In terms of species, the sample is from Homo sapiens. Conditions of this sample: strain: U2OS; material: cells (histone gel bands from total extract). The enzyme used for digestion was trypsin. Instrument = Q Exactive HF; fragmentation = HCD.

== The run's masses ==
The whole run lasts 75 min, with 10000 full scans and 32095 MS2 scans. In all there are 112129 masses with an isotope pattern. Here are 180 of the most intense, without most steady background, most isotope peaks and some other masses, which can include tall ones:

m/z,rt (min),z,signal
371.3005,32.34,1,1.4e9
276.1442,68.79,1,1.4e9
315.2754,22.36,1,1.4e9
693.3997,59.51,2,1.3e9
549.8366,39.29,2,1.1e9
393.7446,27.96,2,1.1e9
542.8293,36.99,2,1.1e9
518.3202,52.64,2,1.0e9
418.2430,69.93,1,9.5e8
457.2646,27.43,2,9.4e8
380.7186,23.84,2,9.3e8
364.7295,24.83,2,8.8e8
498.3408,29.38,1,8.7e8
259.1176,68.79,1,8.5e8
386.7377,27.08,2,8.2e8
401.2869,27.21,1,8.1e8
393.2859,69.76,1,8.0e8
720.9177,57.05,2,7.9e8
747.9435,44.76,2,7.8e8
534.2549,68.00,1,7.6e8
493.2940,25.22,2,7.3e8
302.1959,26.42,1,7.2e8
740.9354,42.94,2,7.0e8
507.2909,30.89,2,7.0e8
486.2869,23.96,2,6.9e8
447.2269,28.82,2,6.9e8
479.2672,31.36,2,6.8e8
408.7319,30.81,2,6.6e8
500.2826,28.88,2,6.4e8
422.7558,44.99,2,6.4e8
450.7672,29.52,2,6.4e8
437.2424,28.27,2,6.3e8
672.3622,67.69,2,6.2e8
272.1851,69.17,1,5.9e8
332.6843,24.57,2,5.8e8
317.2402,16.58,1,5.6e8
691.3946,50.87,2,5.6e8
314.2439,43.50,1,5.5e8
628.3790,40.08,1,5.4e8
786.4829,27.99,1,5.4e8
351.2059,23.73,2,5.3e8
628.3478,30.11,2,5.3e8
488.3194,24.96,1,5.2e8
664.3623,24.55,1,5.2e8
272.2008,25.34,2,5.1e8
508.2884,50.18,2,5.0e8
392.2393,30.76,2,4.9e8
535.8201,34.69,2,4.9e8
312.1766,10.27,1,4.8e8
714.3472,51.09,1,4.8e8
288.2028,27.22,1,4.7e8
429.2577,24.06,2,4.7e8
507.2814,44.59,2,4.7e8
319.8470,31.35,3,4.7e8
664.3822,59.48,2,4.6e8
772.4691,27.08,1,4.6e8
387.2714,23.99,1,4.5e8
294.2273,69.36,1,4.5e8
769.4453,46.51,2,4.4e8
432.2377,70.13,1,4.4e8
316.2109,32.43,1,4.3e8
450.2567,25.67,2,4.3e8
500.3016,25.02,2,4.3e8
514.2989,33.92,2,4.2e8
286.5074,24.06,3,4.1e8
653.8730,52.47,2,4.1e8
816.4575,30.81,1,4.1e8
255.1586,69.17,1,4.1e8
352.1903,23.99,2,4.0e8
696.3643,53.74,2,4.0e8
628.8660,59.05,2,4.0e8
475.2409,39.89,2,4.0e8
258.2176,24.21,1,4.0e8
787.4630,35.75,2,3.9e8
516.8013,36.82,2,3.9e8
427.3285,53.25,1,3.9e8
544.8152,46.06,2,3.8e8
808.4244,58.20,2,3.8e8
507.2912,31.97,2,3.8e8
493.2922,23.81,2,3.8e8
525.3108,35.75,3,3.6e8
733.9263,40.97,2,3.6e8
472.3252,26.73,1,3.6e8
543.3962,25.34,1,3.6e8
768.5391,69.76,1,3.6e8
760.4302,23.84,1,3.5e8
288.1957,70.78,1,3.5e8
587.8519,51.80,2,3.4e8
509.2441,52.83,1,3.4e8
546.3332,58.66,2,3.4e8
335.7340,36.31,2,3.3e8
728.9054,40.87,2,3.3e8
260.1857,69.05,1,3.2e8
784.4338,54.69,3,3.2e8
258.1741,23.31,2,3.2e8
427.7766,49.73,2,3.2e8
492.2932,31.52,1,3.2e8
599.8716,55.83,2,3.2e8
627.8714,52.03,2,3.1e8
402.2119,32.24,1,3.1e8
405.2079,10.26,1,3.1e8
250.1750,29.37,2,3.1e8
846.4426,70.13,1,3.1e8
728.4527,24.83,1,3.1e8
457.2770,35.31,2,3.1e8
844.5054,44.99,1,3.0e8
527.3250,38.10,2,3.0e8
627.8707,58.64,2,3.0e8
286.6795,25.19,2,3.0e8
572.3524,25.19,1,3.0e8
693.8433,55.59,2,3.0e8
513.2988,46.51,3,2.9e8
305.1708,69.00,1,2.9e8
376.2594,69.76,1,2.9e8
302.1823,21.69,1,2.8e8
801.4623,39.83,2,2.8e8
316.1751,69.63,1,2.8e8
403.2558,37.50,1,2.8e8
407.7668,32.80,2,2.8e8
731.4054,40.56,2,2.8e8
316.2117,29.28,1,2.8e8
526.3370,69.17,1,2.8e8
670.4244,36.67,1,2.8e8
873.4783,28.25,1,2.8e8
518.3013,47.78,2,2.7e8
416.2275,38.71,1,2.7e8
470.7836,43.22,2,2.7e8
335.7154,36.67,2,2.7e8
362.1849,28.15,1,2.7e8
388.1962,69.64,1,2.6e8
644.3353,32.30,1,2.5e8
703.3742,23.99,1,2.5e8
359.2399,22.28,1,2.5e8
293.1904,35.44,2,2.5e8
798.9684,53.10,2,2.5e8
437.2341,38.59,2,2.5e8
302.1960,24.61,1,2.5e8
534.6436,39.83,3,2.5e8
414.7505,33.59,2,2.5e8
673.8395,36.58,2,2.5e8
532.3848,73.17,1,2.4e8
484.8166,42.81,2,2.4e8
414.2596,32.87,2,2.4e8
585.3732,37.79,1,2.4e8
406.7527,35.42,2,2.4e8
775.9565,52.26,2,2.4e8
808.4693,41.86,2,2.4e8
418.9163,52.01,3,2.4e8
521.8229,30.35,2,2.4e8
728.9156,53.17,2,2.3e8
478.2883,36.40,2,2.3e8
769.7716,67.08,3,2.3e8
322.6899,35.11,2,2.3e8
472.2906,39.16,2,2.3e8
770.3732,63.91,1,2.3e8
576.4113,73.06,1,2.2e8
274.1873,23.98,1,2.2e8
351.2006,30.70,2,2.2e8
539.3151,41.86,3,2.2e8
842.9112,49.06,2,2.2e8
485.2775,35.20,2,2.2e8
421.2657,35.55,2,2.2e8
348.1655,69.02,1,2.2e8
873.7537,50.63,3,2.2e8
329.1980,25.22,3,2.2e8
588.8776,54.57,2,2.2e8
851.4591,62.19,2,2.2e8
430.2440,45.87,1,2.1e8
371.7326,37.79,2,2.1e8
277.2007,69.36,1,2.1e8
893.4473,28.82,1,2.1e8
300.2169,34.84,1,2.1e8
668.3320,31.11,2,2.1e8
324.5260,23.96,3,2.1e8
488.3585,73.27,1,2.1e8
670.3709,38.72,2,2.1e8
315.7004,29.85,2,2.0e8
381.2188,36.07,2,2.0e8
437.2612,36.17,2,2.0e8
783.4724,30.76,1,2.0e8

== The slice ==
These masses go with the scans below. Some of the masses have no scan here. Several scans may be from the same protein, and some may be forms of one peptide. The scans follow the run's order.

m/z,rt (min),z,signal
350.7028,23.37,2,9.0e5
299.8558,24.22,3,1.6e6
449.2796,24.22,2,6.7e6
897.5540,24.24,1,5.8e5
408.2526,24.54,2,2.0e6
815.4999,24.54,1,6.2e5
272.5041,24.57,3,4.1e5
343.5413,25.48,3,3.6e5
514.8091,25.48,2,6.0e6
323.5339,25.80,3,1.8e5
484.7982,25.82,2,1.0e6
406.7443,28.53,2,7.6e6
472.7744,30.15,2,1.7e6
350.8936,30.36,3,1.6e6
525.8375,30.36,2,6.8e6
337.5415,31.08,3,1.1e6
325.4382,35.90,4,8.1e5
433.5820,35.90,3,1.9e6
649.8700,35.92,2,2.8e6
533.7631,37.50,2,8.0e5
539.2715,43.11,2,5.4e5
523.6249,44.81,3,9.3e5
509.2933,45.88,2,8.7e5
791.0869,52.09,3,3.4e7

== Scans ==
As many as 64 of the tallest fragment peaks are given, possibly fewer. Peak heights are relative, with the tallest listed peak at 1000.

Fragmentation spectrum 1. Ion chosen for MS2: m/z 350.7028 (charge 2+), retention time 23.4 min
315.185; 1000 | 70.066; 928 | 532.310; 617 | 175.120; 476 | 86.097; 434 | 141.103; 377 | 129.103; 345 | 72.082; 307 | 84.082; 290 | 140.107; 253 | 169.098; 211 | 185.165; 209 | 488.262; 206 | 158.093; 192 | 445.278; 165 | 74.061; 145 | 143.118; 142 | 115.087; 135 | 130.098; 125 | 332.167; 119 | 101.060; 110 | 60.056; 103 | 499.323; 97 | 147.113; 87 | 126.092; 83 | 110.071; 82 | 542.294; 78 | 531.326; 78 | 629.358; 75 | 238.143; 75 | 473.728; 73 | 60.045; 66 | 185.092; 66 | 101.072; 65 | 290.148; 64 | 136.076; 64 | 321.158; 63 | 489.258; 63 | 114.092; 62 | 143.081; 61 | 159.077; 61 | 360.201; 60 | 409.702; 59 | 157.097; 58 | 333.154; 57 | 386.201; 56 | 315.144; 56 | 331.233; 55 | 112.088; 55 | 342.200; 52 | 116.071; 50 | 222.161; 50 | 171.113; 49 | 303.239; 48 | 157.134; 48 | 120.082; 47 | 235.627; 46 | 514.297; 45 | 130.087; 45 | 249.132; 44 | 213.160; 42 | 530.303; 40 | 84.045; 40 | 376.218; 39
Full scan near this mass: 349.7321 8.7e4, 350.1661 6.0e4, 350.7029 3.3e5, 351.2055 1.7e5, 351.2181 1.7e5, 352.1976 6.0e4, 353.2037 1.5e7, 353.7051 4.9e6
Likeliest peptide: APSGGK(prop)K
Certainty: 0.90
What each peak is: 60.045 -> immonium S; 70.066 -> immonium P; 84.082 -> immonium K-NH3; 129.103 -> y1-H2O; 130.087 -> y1-NH3; 141.103 -> a2; 147.113 -> y1; 169.098 -> b2; 315.185 -> y6^2; 331.233 -> y2; 445.278 -> y4; 514.297 -> y5-H2O; 532.310 -> y5; 629.358 -> y6

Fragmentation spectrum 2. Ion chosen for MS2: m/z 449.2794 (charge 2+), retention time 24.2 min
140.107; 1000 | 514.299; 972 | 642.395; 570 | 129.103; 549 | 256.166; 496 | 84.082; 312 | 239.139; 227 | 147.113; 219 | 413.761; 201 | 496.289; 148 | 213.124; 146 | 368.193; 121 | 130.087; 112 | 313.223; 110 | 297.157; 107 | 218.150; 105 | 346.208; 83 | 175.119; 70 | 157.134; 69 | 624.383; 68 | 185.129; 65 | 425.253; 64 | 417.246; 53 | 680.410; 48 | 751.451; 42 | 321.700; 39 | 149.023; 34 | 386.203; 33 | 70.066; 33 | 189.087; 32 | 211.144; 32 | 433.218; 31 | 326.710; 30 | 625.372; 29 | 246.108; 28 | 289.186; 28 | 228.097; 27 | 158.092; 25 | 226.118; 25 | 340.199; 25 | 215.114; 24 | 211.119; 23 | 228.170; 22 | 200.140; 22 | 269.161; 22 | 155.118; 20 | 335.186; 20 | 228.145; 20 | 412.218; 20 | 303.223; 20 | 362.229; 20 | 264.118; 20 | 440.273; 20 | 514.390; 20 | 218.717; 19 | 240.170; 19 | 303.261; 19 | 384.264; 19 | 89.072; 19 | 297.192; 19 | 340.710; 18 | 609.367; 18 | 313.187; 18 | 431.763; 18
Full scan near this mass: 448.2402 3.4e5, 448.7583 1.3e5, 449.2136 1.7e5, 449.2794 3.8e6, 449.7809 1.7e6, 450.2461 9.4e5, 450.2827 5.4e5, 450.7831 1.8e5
Likeliest peptide: AK(prop)KPAGAAK
Certainty: 0.90
What each peak is: 70.066 -> immonium P; 84.082 -> immonium K-NH3; 129.103 -> y1-H2O; 130.087 -> y1-NH3; 147.113 -> y1; 200.140 -> y2-H2O; 218.150 -> y2; 226.118 -> internal PAG; 228.170 -> a2; 239.139 -> b2-NH3; 256.166 -> b2; 289.186 -> y3; 297.157 -> internal PAGA; 297.192 -> internal KPA; 313.187 -> y7-NH3^2; 313.223 -> internal K(prop)K; 321.700 -> y7^2; 340.710 -> b7^2; 346.208 -> y4; 368.193 -> internal PAGAA; 384.264 -> b3; 413.761 -> y8^2; 417.246 -> y5; 440.273 -> precursor-H2O^2; 514.299 -> y6; 609.367 -> b6; 625.372 -> y7-NH3; 642.395 -> y7; 680.410 -> b7; 751.451 -> b8

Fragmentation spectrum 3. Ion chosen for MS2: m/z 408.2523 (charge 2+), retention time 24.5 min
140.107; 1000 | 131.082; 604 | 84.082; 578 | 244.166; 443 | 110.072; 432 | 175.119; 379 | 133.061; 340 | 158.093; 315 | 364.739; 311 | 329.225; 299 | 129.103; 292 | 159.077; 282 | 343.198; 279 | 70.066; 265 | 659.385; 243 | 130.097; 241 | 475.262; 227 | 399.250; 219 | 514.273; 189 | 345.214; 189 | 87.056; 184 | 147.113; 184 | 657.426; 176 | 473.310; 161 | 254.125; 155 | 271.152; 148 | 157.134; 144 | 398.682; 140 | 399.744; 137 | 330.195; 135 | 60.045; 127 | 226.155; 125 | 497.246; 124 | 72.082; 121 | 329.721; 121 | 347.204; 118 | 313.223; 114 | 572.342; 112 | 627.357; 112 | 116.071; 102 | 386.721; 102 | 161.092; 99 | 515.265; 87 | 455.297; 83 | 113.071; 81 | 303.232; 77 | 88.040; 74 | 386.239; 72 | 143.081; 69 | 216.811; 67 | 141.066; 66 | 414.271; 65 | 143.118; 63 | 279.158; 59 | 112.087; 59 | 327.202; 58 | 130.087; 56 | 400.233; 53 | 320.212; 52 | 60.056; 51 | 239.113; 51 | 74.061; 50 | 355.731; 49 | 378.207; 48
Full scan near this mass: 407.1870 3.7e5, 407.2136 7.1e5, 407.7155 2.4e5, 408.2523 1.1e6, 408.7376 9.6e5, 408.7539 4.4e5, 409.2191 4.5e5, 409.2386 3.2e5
Likeliest peptide: SAK(prop)KTPK
Certainty: 0.90
What each peak is: 60.045 -> a1; 70.066 -> immonium P; 74.061 -> immonium T; 84.082 -> immonium K-NH3; 129.103 -> y1-H2O; 130.087 -> y1-NH3; 131.082 -> a2; 141.066 -> b2-H2O; 147.113 -> y1; 159.077 -> b2; 226.155 -> y2-H2O; 244.166 -> y2; 320.212 -> y5-H2O^2; 327.202 -> y3-H2O; 343.198 -> b3; 345.214 -> y3; 355.731 -> y6-H2O^2; 364.739 -> y6^2; 399.250 -> precursor-H2O^2; 399.744 -> precursor-NH3^2; 414.271 -> internal K(prop)KT; 455.297 -> y4-H2O; 473.310 -> y4; 572.342 -> b5; 657.426 -> y5

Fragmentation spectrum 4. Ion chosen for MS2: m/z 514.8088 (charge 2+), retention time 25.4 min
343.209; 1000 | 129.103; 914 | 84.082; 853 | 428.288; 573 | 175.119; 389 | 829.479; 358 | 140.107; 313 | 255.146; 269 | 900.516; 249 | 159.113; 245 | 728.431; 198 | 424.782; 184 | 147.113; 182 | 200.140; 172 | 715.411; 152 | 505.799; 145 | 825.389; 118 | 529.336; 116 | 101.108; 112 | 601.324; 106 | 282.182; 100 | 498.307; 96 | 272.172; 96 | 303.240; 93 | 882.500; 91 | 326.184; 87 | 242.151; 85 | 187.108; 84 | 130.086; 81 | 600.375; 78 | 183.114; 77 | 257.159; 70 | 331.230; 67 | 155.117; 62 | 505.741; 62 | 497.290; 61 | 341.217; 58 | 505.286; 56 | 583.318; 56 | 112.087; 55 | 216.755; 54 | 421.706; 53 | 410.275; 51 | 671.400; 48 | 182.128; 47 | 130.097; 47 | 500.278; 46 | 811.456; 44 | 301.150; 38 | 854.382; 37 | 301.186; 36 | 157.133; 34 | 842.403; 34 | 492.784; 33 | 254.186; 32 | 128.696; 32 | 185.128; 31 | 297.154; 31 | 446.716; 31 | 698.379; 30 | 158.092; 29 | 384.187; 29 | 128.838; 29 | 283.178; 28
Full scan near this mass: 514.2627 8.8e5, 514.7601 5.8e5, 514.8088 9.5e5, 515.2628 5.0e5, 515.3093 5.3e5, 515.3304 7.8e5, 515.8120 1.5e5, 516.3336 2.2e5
Likeliest peptide: KATGAATPK(prop)K
Certainty: 0.90
What each peak is: 84.082 -> immonium K-NH3; 101.108 -> a1; 129.103 -> y1-H2O; 130.086 -> y1-NH3; 147.113 -> y1; 182.128 -> b2-H2O; 183.114 -> b2-NH3; 200.140 -> b2; 283.178 -> b3-H2O; 301.150 -> internal ATGA; 301.186 -> b3; 331.230 -> y2; 410.275 -> y3-H2O; 428.288 -> y3; 500.278 -> b6; 505.799 -> precursor-H2O^2; 529.336 -> y4; 583.318 -> b7-H2O; 600.375 -> y5; 601.324 -> b7; 671.400 -> y6; 698.379 -> b8; 728.431 -> y7; 811.456 -> y8-H2O; 829.479 -> y8; 882.500 -> b9; 900.516 -> y9

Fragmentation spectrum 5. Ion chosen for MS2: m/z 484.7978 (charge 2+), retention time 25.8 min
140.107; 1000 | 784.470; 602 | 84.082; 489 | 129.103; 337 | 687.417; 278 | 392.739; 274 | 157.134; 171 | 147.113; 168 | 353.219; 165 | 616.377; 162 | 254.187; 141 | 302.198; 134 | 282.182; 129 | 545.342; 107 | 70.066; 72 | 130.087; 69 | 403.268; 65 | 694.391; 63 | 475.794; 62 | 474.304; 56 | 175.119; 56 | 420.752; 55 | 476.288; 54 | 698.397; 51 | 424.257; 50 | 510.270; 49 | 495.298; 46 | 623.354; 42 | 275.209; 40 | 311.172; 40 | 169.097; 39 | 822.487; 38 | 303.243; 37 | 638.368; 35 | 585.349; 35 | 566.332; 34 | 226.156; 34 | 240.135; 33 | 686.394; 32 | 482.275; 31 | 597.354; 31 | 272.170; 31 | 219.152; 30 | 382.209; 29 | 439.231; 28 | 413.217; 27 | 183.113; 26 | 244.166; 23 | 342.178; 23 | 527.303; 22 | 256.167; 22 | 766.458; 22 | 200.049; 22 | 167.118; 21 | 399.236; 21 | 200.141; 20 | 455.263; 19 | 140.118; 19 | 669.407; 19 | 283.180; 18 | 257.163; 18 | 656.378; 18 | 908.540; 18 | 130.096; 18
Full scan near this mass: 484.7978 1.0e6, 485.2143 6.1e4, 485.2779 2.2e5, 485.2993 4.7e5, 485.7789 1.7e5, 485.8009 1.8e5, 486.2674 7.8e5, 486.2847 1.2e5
Likeliest peptide: K(prop)PAAAAGAKK
Certainty: 0.85
Not ruled out: (prop)-KPAAAAGAKK (0.05)
What each peak is (top candidate): 70.066 -> immonium P; 84.082 -> immonium K-NH3; 129.103 -> y1-H2O; 130.087 -> y1-NH3; 147.113 -> y1; 157.134 -> a1; 169.097 -> internal PA; 200.141 -> internal AK; 240.135 -> internal PAA; 254.187 -> a2; 257.163 -> internal GAK; 275.209 -> y2; 282.182 -> b2; 311.172 -> internal PAAA; 353.219 -> b3; 382.209 -> internal PAAAA; 392.739 -> y9^2; 403.268 -> y4; 424.257 -> b4; 439.231 -> internal PAAAAG; 474.304 -> y5; 475.794 -> precursor-H2O^2; 476.288 -> precursor-NH3^2; 495.298 -> b5; 545.342 -> y6; 566.332 -> b6; 616.377 -> y7; 623.354 -> b7; 687.417 -> y8; 694.391 -> b8; 784.470 -> y9; 822.487 -> b9

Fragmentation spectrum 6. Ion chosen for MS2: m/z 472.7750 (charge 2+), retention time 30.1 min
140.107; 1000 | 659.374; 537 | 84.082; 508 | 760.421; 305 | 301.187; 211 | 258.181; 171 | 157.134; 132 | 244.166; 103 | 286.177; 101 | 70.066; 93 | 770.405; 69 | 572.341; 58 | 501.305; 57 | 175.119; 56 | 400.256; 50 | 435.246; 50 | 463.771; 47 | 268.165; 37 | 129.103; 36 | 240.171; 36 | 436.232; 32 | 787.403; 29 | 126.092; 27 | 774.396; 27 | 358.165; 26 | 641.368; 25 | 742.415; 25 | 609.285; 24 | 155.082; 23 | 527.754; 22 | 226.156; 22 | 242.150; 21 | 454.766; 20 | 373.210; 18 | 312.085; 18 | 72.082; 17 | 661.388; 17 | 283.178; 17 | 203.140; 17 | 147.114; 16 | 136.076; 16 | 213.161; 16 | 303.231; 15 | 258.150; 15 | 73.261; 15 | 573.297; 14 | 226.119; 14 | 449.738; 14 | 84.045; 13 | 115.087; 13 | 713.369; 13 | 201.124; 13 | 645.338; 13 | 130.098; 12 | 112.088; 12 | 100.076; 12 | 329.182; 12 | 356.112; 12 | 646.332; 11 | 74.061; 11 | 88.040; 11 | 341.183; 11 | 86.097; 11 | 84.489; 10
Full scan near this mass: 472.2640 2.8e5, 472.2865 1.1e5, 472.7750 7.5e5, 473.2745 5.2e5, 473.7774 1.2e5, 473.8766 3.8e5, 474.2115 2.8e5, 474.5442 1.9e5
Likeliest peptide: K(prop)TSATVGPK
Certainty: 0.90
What each peak is: 70.066 -> immonium P; 72.082 -> immonium V; 74.061 -> immonium T; 84.082 -> immonium K-NH3; 129.103 -> y1-H2O; 147.114 -> y1; 155.082 -> internal GP; 157.134 -> a1; 201.124 -> internal TV; 226.156 -> y2-H2O; 242.150 -> y5-H2O^2; 244.166 -> y2; 258.181 -> a2; 268.165 -> b2-H2O; 283.178 -> y3-H2O; 286.177 -> b2; 301.187 -> y3; 329.182 -> internal ATVG; 373.210 -> b3; 400.256 -> y4; 463.771 -> precursor-H2O^2; 501.305 -> y5; 572.341 -> y6; 641.368 -> y7-H2O; 659.374 -> y7; 742.415 -> y8-H2O; 760.421 -> y8

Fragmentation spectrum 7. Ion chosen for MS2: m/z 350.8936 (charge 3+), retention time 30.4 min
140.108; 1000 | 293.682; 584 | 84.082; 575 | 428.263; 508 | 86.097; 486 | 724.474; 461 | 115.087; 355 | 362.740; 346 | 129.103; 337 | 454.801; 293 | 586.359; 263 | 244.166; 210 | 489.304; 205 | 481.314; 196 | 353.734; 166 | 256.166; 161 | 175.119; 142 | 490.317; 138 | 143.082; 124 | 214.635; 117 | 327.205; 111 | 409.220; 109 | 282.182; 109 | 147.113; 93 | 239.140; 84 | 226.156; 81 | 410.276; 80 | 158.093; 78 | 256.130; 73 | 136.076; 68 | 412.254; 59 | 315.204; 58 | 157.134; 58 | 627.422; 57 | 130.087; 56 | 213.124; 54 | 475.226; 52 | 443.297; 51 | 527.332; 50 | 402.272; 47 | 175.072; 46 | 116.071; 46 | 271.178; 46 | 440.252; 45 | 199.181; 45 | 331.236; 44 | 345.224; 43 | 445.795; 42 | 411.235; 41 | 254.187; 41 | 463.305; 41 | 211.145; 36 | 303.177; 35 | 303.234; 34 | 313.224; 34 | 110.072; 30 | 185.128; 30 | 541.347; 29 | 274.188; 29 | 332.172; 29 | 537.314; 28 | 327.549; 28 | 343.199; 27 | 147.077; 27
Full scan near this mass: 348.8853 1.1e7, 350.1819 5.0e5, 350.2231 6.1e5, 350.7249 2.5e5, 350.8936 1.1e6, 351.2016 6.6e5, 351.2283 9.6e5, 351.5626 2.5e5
Likeliest peptide: AAK(prop)PK(prop)KAPK
Certainty: 0.85
Not ruled out: AAK(prop)PKK(prop)APK (0.05)
What each peak is (top candidate): 84.082 -> immonium K-NH3; 115.087 -> a2; 129.103 -> y1-H2O; 130.087 -> y1-NH3; 143.082 -> b2; 147.113 -> y1; 226.156 -> y2-H2O; 244.166 -> y2; 315.204 -> y3; 327.205 -> b3; 362.740 -> y6^2; 410.276 -> internal PK(prop)K; 443.297 -> y4; 454.801 -> y7^2; 481.314 -> internal PK(prop)KA; 490.317 -> y8^2; 627.422 -> y5; 724.474 -> y6

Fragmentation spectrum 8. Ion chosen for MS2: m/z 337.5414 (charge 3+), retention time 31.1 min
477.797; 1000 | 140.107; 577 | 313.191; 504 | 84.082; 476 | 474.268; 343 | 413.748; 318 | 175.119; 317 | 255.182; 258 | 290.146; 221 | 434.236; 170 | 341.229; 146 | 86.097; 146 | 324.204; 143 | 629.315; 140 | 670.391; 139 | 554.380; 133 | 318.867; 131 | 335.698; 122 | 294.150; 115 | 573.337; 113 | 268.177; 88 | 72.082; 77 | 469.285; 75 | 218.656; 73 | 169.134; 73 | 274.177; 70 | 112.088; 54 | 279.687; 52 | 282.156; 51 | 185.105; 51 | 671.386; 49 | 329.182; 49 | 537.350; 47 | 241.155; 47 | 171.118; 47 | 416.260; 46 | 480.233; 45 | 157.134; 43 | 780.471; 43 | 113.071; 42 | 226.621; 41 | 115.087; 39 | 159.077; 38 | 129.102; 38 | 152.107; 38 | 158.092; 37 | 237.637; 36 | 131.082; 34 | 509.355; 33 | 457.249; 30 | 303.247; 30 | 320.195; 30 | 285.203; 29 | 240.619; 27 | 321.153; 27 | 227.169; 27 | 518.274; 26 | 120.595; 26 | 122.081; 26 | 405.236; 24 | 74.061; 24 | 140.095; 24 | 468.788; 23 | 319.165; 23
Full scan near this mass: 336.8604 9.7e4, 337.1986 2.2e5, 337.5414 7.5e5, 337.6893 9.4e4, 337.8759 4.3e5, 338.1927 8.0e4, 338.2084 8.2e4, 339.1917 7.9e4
Likeliest peptide: K(prop)RPVK(prop)DR
Certainty: 0.70
Not ruled out: (prop)-KRPVK(prop)DR (0.20)
What each peak is (top candidate): 72.082 -> immonium V; 112.088 -> immonium R-NH3; 157.134 -> a1; 158.092 -> y1-NH3; 171.118 -> b2^2; 175.119 -> y1; 237.637 -> y3^2; 290.146 -> y2; 324.204 -> b2-NH3; 335.698 -> y5^2; 341.229 -> b2; 405.236 -> y6-NH3^2; 413.748 -> y6^2; 474.268 -> y3; 509.355 -> a4; 537.350 -> b4; 573.337 -> y4; 670.391 -> y5

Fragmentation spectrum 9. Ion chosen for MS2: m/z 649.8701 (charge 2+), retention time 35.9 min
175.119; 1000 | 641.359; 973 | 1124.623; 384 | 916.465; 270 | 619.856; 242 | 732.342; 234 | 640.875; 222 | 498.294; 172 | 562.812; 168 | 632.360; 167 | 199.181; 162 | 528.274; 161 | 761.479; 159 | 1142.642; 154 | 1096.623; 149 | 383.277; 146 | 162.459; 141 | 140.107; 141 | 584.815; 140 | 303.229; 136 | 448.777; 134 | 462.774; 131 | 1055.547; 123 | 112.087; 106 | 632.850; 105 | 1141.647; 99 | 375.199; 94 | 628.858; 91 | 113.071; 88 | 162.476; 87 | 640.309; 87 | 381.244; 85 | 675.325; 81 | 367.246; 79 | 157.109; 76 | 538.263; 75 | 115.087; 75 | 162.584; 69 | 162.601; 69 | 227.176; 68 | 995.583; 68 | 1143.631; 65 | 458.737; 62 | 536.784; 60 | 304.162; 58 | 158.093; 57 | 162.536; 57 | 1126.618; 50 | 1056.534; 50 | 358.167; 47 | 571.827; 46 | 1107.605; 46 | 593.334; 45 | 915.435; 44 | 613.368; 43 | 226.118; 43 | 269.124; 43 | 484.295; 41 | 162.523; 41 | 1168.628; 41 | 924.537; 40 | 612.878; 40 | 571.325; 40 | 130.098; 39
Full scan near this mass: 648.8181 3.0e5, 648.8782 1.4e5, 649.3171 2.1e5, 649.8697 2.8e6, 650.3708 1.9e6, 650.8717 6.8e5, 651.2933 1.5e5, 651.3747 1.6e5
Likeliest peptide: LLRK(prop)GHYAER
Certainty: 0.90
What each peak is: 112.087 -> immonium R-NH3; 157.109 -> y1-H2O; 158.093 -> y1-NH3; 175.119 -> y1; 199.181 -> a2; 227.176 -> b2; 304.162 -> y2; 375.199 -> y3; 381.244 -> b6^2; 383.277 -> b3; 458.737 -> y7^2; 462.774 -> b7^2; 498.294 -> b8^2; 528.274 -> y8-NH3^2; 536.784 -> y8^2; 538.263 -> y4; 562.812 -> b9^2; 584.815 -> y9-NH3^2; 593.334 -> y9^2; 641.359 -> precursor-NH3^2; 675.325 -> y5; 732.342 -> y6; 761.479 -> b6; 916.465 -> y7; 924.537 -> b7; 995.583 -> b8; 1055.547 -> y8-NH3; 1096.623 -> a9; 1107.605 -> b9-NH3; 1124.623 -> b9; 1168.628 -> y9-NH3

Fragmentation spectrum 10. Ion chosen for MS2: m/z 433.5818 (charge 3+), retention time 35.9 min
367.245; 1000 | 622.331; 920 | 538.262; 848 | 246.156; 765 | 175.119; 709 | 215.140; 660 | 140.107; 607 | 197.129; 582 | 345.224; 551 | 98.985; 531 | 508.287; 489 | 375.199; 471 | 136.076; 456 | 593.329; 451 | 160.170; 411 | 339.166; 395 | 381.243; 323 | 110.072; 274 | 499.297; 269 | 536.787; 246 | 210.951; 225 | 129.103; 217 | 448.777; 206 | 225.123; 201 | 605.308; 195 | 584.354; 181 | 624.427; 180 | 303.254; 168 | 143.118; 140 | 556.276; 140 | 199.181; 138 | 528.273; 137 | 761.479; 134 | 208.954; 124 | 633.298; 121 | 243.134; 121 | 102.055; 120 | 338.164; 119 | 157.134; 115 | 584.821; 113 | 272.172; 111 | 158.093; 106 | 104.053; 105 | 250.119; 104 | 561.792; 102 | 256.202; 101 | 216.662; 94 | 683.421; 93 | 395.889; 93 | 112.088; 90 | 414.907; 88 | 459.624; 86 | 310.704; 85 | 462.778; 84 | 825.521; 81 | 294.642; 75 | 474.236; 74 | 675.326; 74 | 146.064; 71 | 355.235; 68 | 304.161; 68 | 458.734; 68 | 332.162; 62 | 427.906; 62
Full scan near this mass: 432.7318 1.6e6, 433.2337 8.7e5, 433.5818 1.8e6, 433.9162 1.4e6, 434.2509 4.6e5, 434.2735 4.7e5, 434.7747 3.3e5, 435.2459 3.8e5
Same neutral mass as scan 9, at another charge and at about the same time. The peaks in common include scan 9's y1, y2, y3, y4, y5, y7^2, y8^2 and y9^2.
Likeliest peptide: LLRK(prop)GHYAER
Certainty: 0.90
What each peak is: 102.055 -> immonium E; 110.072 -> immonium H; 112.088 -> immonium R-NH3; 136.076 -> immonium Y; 158.093 -> y1-NH3; 175.119 -> y1; 199.181 -> a2; 304.161 -> y2; 338.164 -> y5^2; 375.199 -> y3; 381.243 -> b6^2; 395.889 -> y9^3; 427.906 -> precursor-NH3^3; 458.734 -> y7^2; 462.778 -> b7^2; 528.273 -> y8-NH3^2; 536.787 -> y8^2; 538.262 -> y4; 584.821 -> y9-NH3^2; 593.329 -> y9^2; 624.427 -> b5; 675.326 -> y5; 761.479 -> b6

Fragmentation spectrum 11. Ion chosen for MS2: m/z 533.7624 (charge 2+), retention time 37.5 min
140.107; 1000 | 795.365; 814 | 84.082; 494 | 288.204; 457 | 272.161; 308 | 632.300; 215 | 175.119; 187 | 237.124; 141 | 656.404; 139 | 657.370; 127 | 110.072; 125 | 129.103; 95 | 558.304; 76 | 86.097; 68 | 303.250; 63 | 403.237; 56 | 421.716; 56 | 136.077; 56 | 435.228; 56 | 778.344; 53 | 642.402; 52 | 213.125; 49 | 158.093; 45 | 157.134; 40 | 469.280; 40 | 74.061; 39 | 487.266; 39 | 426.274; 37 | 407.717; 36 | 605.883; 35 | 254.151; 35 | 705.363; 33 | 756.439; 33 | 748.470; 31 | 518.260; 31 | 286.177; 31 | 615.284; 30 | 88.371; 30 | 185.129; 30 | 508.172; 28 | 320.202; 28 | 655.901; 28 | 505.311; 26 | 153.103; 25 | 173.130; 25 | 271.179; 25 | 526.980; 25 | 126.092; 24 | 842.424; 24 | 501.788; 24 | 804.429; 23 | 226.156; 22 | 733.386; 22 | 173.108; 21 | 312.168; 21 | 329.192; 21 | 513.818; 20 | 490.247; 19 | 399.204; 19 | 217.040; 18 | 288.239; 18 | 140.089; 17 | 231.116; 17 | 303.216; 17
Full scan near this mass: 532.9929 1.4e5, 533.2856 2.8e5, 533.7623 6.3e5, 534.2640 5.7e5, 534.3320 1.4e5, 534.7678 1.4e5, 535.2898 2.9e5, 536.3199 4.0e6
Likeliest peptide: SK(prop)YNDDIR
Certainty: 0.90
What each peak is: 86.097 -> immonium L/I; 136.077 -> immonium Y; 158.093 -> y1-NH3; 175.119 -> y1; 254.151 -> b2-H2O; 271.179 -> y2-NH3; 272.161 -> b2; 288.204 -> y2; 435.228 -> b3; 490.247 -> y7^2; 508.172 -> internal YNDD; 518.260 -> y4; 632.300 -> y5; 778.344 -> y6-NH3; 795.365 -> y6

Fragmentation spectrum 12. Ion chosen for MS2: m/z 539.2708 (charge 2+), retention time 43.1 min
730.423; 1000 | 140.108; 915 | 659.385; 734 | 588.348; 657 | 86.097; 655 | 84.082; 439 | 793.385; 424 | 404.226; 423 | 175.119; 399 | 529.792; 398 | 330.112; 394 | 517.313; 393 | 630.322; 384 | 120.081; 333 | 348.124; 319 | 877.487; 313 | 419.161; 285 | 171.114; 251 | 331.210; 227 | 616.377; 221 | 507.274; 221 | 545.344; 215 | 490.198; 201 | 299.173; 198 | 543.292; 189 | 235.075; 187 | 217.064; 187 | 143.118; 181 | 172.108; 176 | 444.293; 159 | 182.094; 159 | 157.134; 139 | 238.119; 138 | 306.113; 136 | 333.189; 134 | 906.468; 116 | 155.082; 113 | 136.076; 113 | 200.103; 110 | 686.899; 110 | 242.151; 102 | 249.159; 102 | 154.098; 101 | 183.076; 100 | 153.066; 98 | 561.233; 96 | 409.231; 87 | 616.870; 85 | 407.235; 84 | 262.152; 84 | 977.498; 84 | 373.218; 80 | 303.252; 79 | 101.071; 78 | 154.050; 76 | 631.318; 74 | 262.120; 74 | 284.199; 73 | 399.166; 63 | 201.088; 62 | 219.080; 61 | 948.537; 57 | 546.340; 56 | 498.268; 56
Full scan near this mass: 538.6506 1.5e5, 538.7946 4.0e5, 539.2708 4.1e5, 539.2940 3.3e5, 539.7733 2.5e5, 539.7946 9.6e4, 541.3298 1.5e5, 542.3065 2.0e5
Likeliest peptide: (ac)-ASM(ox)AAAIAASR
Certainty: 0.99
What each peak is: 86.097 -> immonium L/I; 175.119 -> y1; 183.076 -> b2-H2O; 201.088 -> b2; 217.064 -> internal SM(ox)-H2O; 219.080 -> internal M(ox)A; 235.075 -> internal SM(ox); 262.152 -> y2; 306.113 -> internal SM(ox)A; 330.112 -> b3-H2O; 333.189 -> y3; 348.124 -> b3; 404.226 -> y4; 419.161 -> b4; 490.198 -> b5; 507.274 -> precursor-CH4SO^2; 517.313 -> y5; 561.233 -> b6; 588.348 -> y6; 659.385 -> y7; 730.423 -> y8
Further peaks fit a co-eluting peptide: VAIYSPDGVR, 2+, precursor 538.79. Ions: 171.114 -> b2; 284.199 -> b3; 331.210 -> y3; 543.292 -> y5; 630.322 -> y6; 793.385 -> y7; 906.468 -> y8

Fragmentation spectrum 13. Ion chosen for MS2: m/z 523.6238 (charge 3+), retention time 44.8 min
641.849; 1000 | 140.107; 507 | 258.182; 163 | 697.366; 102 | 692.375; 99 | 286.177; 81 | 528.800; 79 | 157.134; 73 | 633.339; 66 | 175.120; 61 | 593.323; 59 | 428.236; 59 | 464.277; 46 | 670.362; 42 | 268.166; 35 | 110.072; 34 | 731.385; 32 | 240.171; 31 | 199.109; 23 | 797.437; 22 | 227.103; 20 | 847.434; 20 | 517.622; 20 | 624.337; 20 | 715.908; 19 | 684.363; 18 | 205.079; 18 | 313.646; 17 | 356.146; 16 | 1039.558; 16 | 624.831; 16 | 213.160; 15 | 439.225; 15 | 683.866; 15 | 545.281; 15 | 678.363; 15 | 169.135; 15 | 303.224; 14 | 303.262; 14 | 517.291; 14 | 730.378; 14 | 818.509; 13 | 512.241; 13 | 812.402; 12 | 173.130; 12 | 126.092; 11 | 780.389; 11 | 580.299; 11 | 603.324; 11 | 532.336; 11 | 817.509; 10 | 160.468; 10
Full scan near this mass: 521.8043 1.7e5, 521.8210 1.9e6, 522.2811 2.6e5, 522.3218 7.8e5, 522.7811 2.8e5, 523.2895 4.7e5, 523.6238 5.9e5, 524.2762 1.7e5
Likeliest peptide: K(prop)TPEELLRQNQR selected as M+1
Certainty: 0.75
Not ruled out: something else (0.25)
What each peak is: 157.134 -> a1; 175.120 -> y1; 199.109 -> internal TP; 227.103 -> internal PE; 258.182 -> a2; 268.166 -> b2-H2O; 286.177 -> b2; 356.146 -> internal PEE; 428.236 -> y10^3; 464.277 -> y7^2; 517.291 -> precursor-H2O^3; 517.622 -> precursor-NH3^3; 528.800 -> y8^2; 545.281 -> y4; 593.323 -> y9^2; 624.337 -> b10-H2O^2; 624.831 -> b10-NH3^2; 633.339 -> b10^2; 641.849 -> y10^2; 683.866 -> y11-NH3^2; 684.363 -> y5-NH3; 692.375 -> y11^2; 797.437 -> y6-NH3; 1039.558 -> y8-NH3

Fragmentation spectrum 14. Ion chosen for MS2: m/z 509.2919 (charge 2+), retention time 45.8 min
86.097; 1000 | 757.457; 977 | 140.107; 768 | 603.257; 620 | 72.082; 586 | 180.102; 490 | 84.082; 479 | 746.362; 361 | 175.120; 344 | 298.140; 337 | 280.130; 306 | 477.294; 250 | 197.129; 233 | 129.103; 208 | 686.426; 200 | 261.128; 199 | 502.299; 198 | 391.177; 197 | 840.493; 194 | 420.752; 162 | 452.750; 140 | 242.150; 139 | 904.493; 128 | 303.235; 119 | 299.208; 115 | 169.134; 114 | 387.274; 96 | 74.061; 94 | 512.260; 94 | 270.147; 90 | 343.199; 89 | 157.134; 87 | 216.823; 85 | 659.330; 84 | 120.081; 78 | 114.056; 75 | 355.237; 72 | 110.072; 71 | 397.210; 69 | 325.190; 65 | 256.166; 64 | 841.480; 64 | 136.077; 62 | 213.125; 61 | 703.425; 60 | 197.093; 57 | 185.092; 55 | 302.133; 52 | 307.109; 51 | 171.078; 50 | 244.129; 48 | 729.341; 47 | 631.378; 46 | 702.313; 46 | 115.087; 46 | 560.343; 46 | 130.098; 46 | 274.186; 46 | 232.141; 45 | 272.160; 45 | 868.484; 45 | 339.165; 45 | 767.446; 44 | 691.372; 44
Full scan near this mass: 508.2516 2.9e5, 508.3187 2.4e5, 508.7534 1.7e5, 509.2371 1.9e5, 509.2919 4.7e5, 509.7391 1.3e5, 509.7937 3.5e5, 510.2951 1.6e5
Likeliest peptide: IM(ox)AK(prop)DLVR
Certainty: 0.90
What each peak is: 72.082 -> immonium V; 86.097 -> immonium L/I; 175.120 -> y1; 197.129 -> b2-CH4SO; 261.128 -> b2; 274.186 -> y2; 387.274 -> y3; 420.752 -> y7-CH4SO^2; 452.750 -> y7^2; 477.294 -> precursor-CH4SO^2; 502.299 -> y4; 686.426 -> y5; 757.457 -> y6; 840.493 -> y7-CH4SO; 904.493 -> y7

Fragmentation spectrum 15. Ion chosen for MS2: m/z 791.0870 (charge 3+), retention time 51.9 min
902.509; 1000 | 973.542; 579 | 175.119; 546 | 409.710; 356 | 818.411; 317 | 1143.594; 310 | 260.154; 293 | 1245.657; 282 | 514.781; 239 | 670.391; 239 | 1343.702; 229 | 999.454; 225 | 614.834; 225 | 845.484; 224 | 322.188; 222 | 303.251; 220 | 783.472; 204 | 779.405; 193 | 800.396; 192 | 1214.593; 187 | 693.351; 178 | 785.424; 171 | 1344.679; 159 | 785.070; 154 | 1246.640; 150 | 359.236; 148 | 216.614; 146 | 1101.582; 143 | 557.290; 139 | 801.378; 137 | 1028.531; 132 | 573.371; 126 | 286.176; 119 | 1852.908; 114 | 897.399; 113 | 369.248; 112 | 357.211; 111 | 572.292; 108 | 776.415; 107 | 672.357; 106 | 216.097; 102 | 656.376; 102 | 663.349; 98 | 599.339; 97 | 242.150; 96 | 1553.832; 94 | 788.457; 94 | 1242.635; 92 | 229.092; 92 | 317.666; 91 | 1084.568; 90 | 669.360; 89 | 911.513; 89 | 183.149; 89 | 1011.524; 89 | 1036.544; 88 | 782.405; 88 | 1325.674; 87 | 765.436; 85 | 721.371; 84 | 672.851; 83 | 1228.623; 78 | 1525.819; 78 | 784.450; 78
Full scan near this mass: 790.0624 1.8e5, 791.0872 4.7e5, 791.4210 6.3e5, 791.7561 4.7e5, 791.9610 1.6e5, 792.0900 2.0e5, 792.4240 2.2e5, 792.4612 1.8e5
Likeliest peptide: K(prop)TAAELLQSQGSQAGGSQTLK(prop)R
Certainty: 0.65
Not ruled out: (prop)-KTAAELLQSQGSQAGGSQTLK(prop)R (0.20)
What each peak is (top candidate): 175.119 -> y1; 286.176 -> b2; 357.211 -> b3; 359.236 -> y2; 557.290 -> b5; 573.371 -> y4; 672.357 -> y19^3; 765.436 -> b7-H2O; 783.472 -> b7; 785.424 -> precursor-NH3^3; 788.457 -> y6; 845.484 -> y7; 902.509 -> y8; 911.513 -> b8; 973.542 -> y9; 1084.568 -> y10-NH3; 1101.582 -> y10; 1228.623 -> y12-NH3; 1245.657 -> y12

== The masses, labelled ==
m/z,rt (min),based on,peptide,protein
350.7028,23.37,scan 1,APSGGK(prop)K,H2AX
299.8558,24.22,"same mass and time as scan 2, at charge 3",AK(prop)KPAGAAK,H1-4
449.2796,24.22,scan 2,AK(prop)KPAGAAK,H1-4
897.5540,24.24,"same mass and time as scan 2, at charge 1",AK(prop)KPAGAAK,H1-4
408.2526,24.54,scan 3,SAK(prop)KTPK,H1-4 (or a close relative)
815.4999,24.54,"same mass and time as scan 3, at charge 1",SAK(prop)KTPK,H1-4 (or a close relative)
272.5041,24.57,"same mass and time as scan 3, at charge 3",SAK(prop)KTPK,H1-4 (or a close relative)
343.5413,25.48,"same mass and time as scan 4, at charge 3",KATGAATPK(prop)K,H1-4
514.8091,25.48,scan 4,KATGAATPK(prop)K,H1-4
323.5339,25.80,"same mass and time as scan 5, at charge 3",K(prop)PAAAAGAKK (site uncertain),H1-4
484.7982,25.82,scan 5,K(prop)PAAAAGAKK (site uncertain),H1-4
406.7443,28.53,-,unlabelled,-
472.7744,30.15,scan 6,K(prop)TSATVGPK,H2AX
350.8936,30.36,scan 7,AAK(prop)PK(prop)KAPK (site uncertain),H1-4
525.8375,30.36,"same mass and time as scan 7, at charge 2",AAK(prop)PK(prop)KAPK (site uncertain),H1-4
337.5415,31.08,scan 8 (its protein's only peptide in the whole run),K(prop)RPVK(prop)DR (site uncertain),PHAX (rests on one peptide)
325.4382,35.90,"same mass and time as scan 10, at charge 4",LLRK(prop)GHYAER,H2AX
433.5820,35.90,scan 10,LLRK(prop)GHYAER,H2AX
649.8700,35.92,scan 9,LLRK(prop)GHYAER,H2AX
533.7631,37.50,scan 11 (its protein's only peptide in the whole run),SK(prop)YNDDIR,FIS1 (rests on one peptide)
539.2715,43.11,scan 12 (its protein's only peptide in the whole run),(ac)-ASM(ox)AAAIAASR,C1orf198 (rests on one peptide)
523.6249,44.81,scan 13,K(prop)TPEELLRQNQR selected as M+1 (uncertain),"CHMP2A, if the peptide is right"
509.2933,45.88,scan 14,IM(ox)AK(prop)DLVR,CHMP2A
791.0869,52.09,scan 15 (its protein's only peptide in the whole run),K(prop)TAAELLQSQGSQAGGSQTLK(prop)R (site uncertain),SEPTIN6 (rests on one peptide)

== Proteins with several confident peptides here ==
- Scans 1, 6, 9 and 10: 3 peptides of Histone H2AX (H2AX, P16104). These scans cover residues 34-43 and 120-135 of its 143 residues.
- Scans 2, 3, 4, 5 and 7: 5 peptides of Histone H1.4 (H1-4, P10412). These scans cover residues 128-136, 140-156, 160-169 and 178-186 of its 219 residues. 1 of the peptides could also come from a close relative.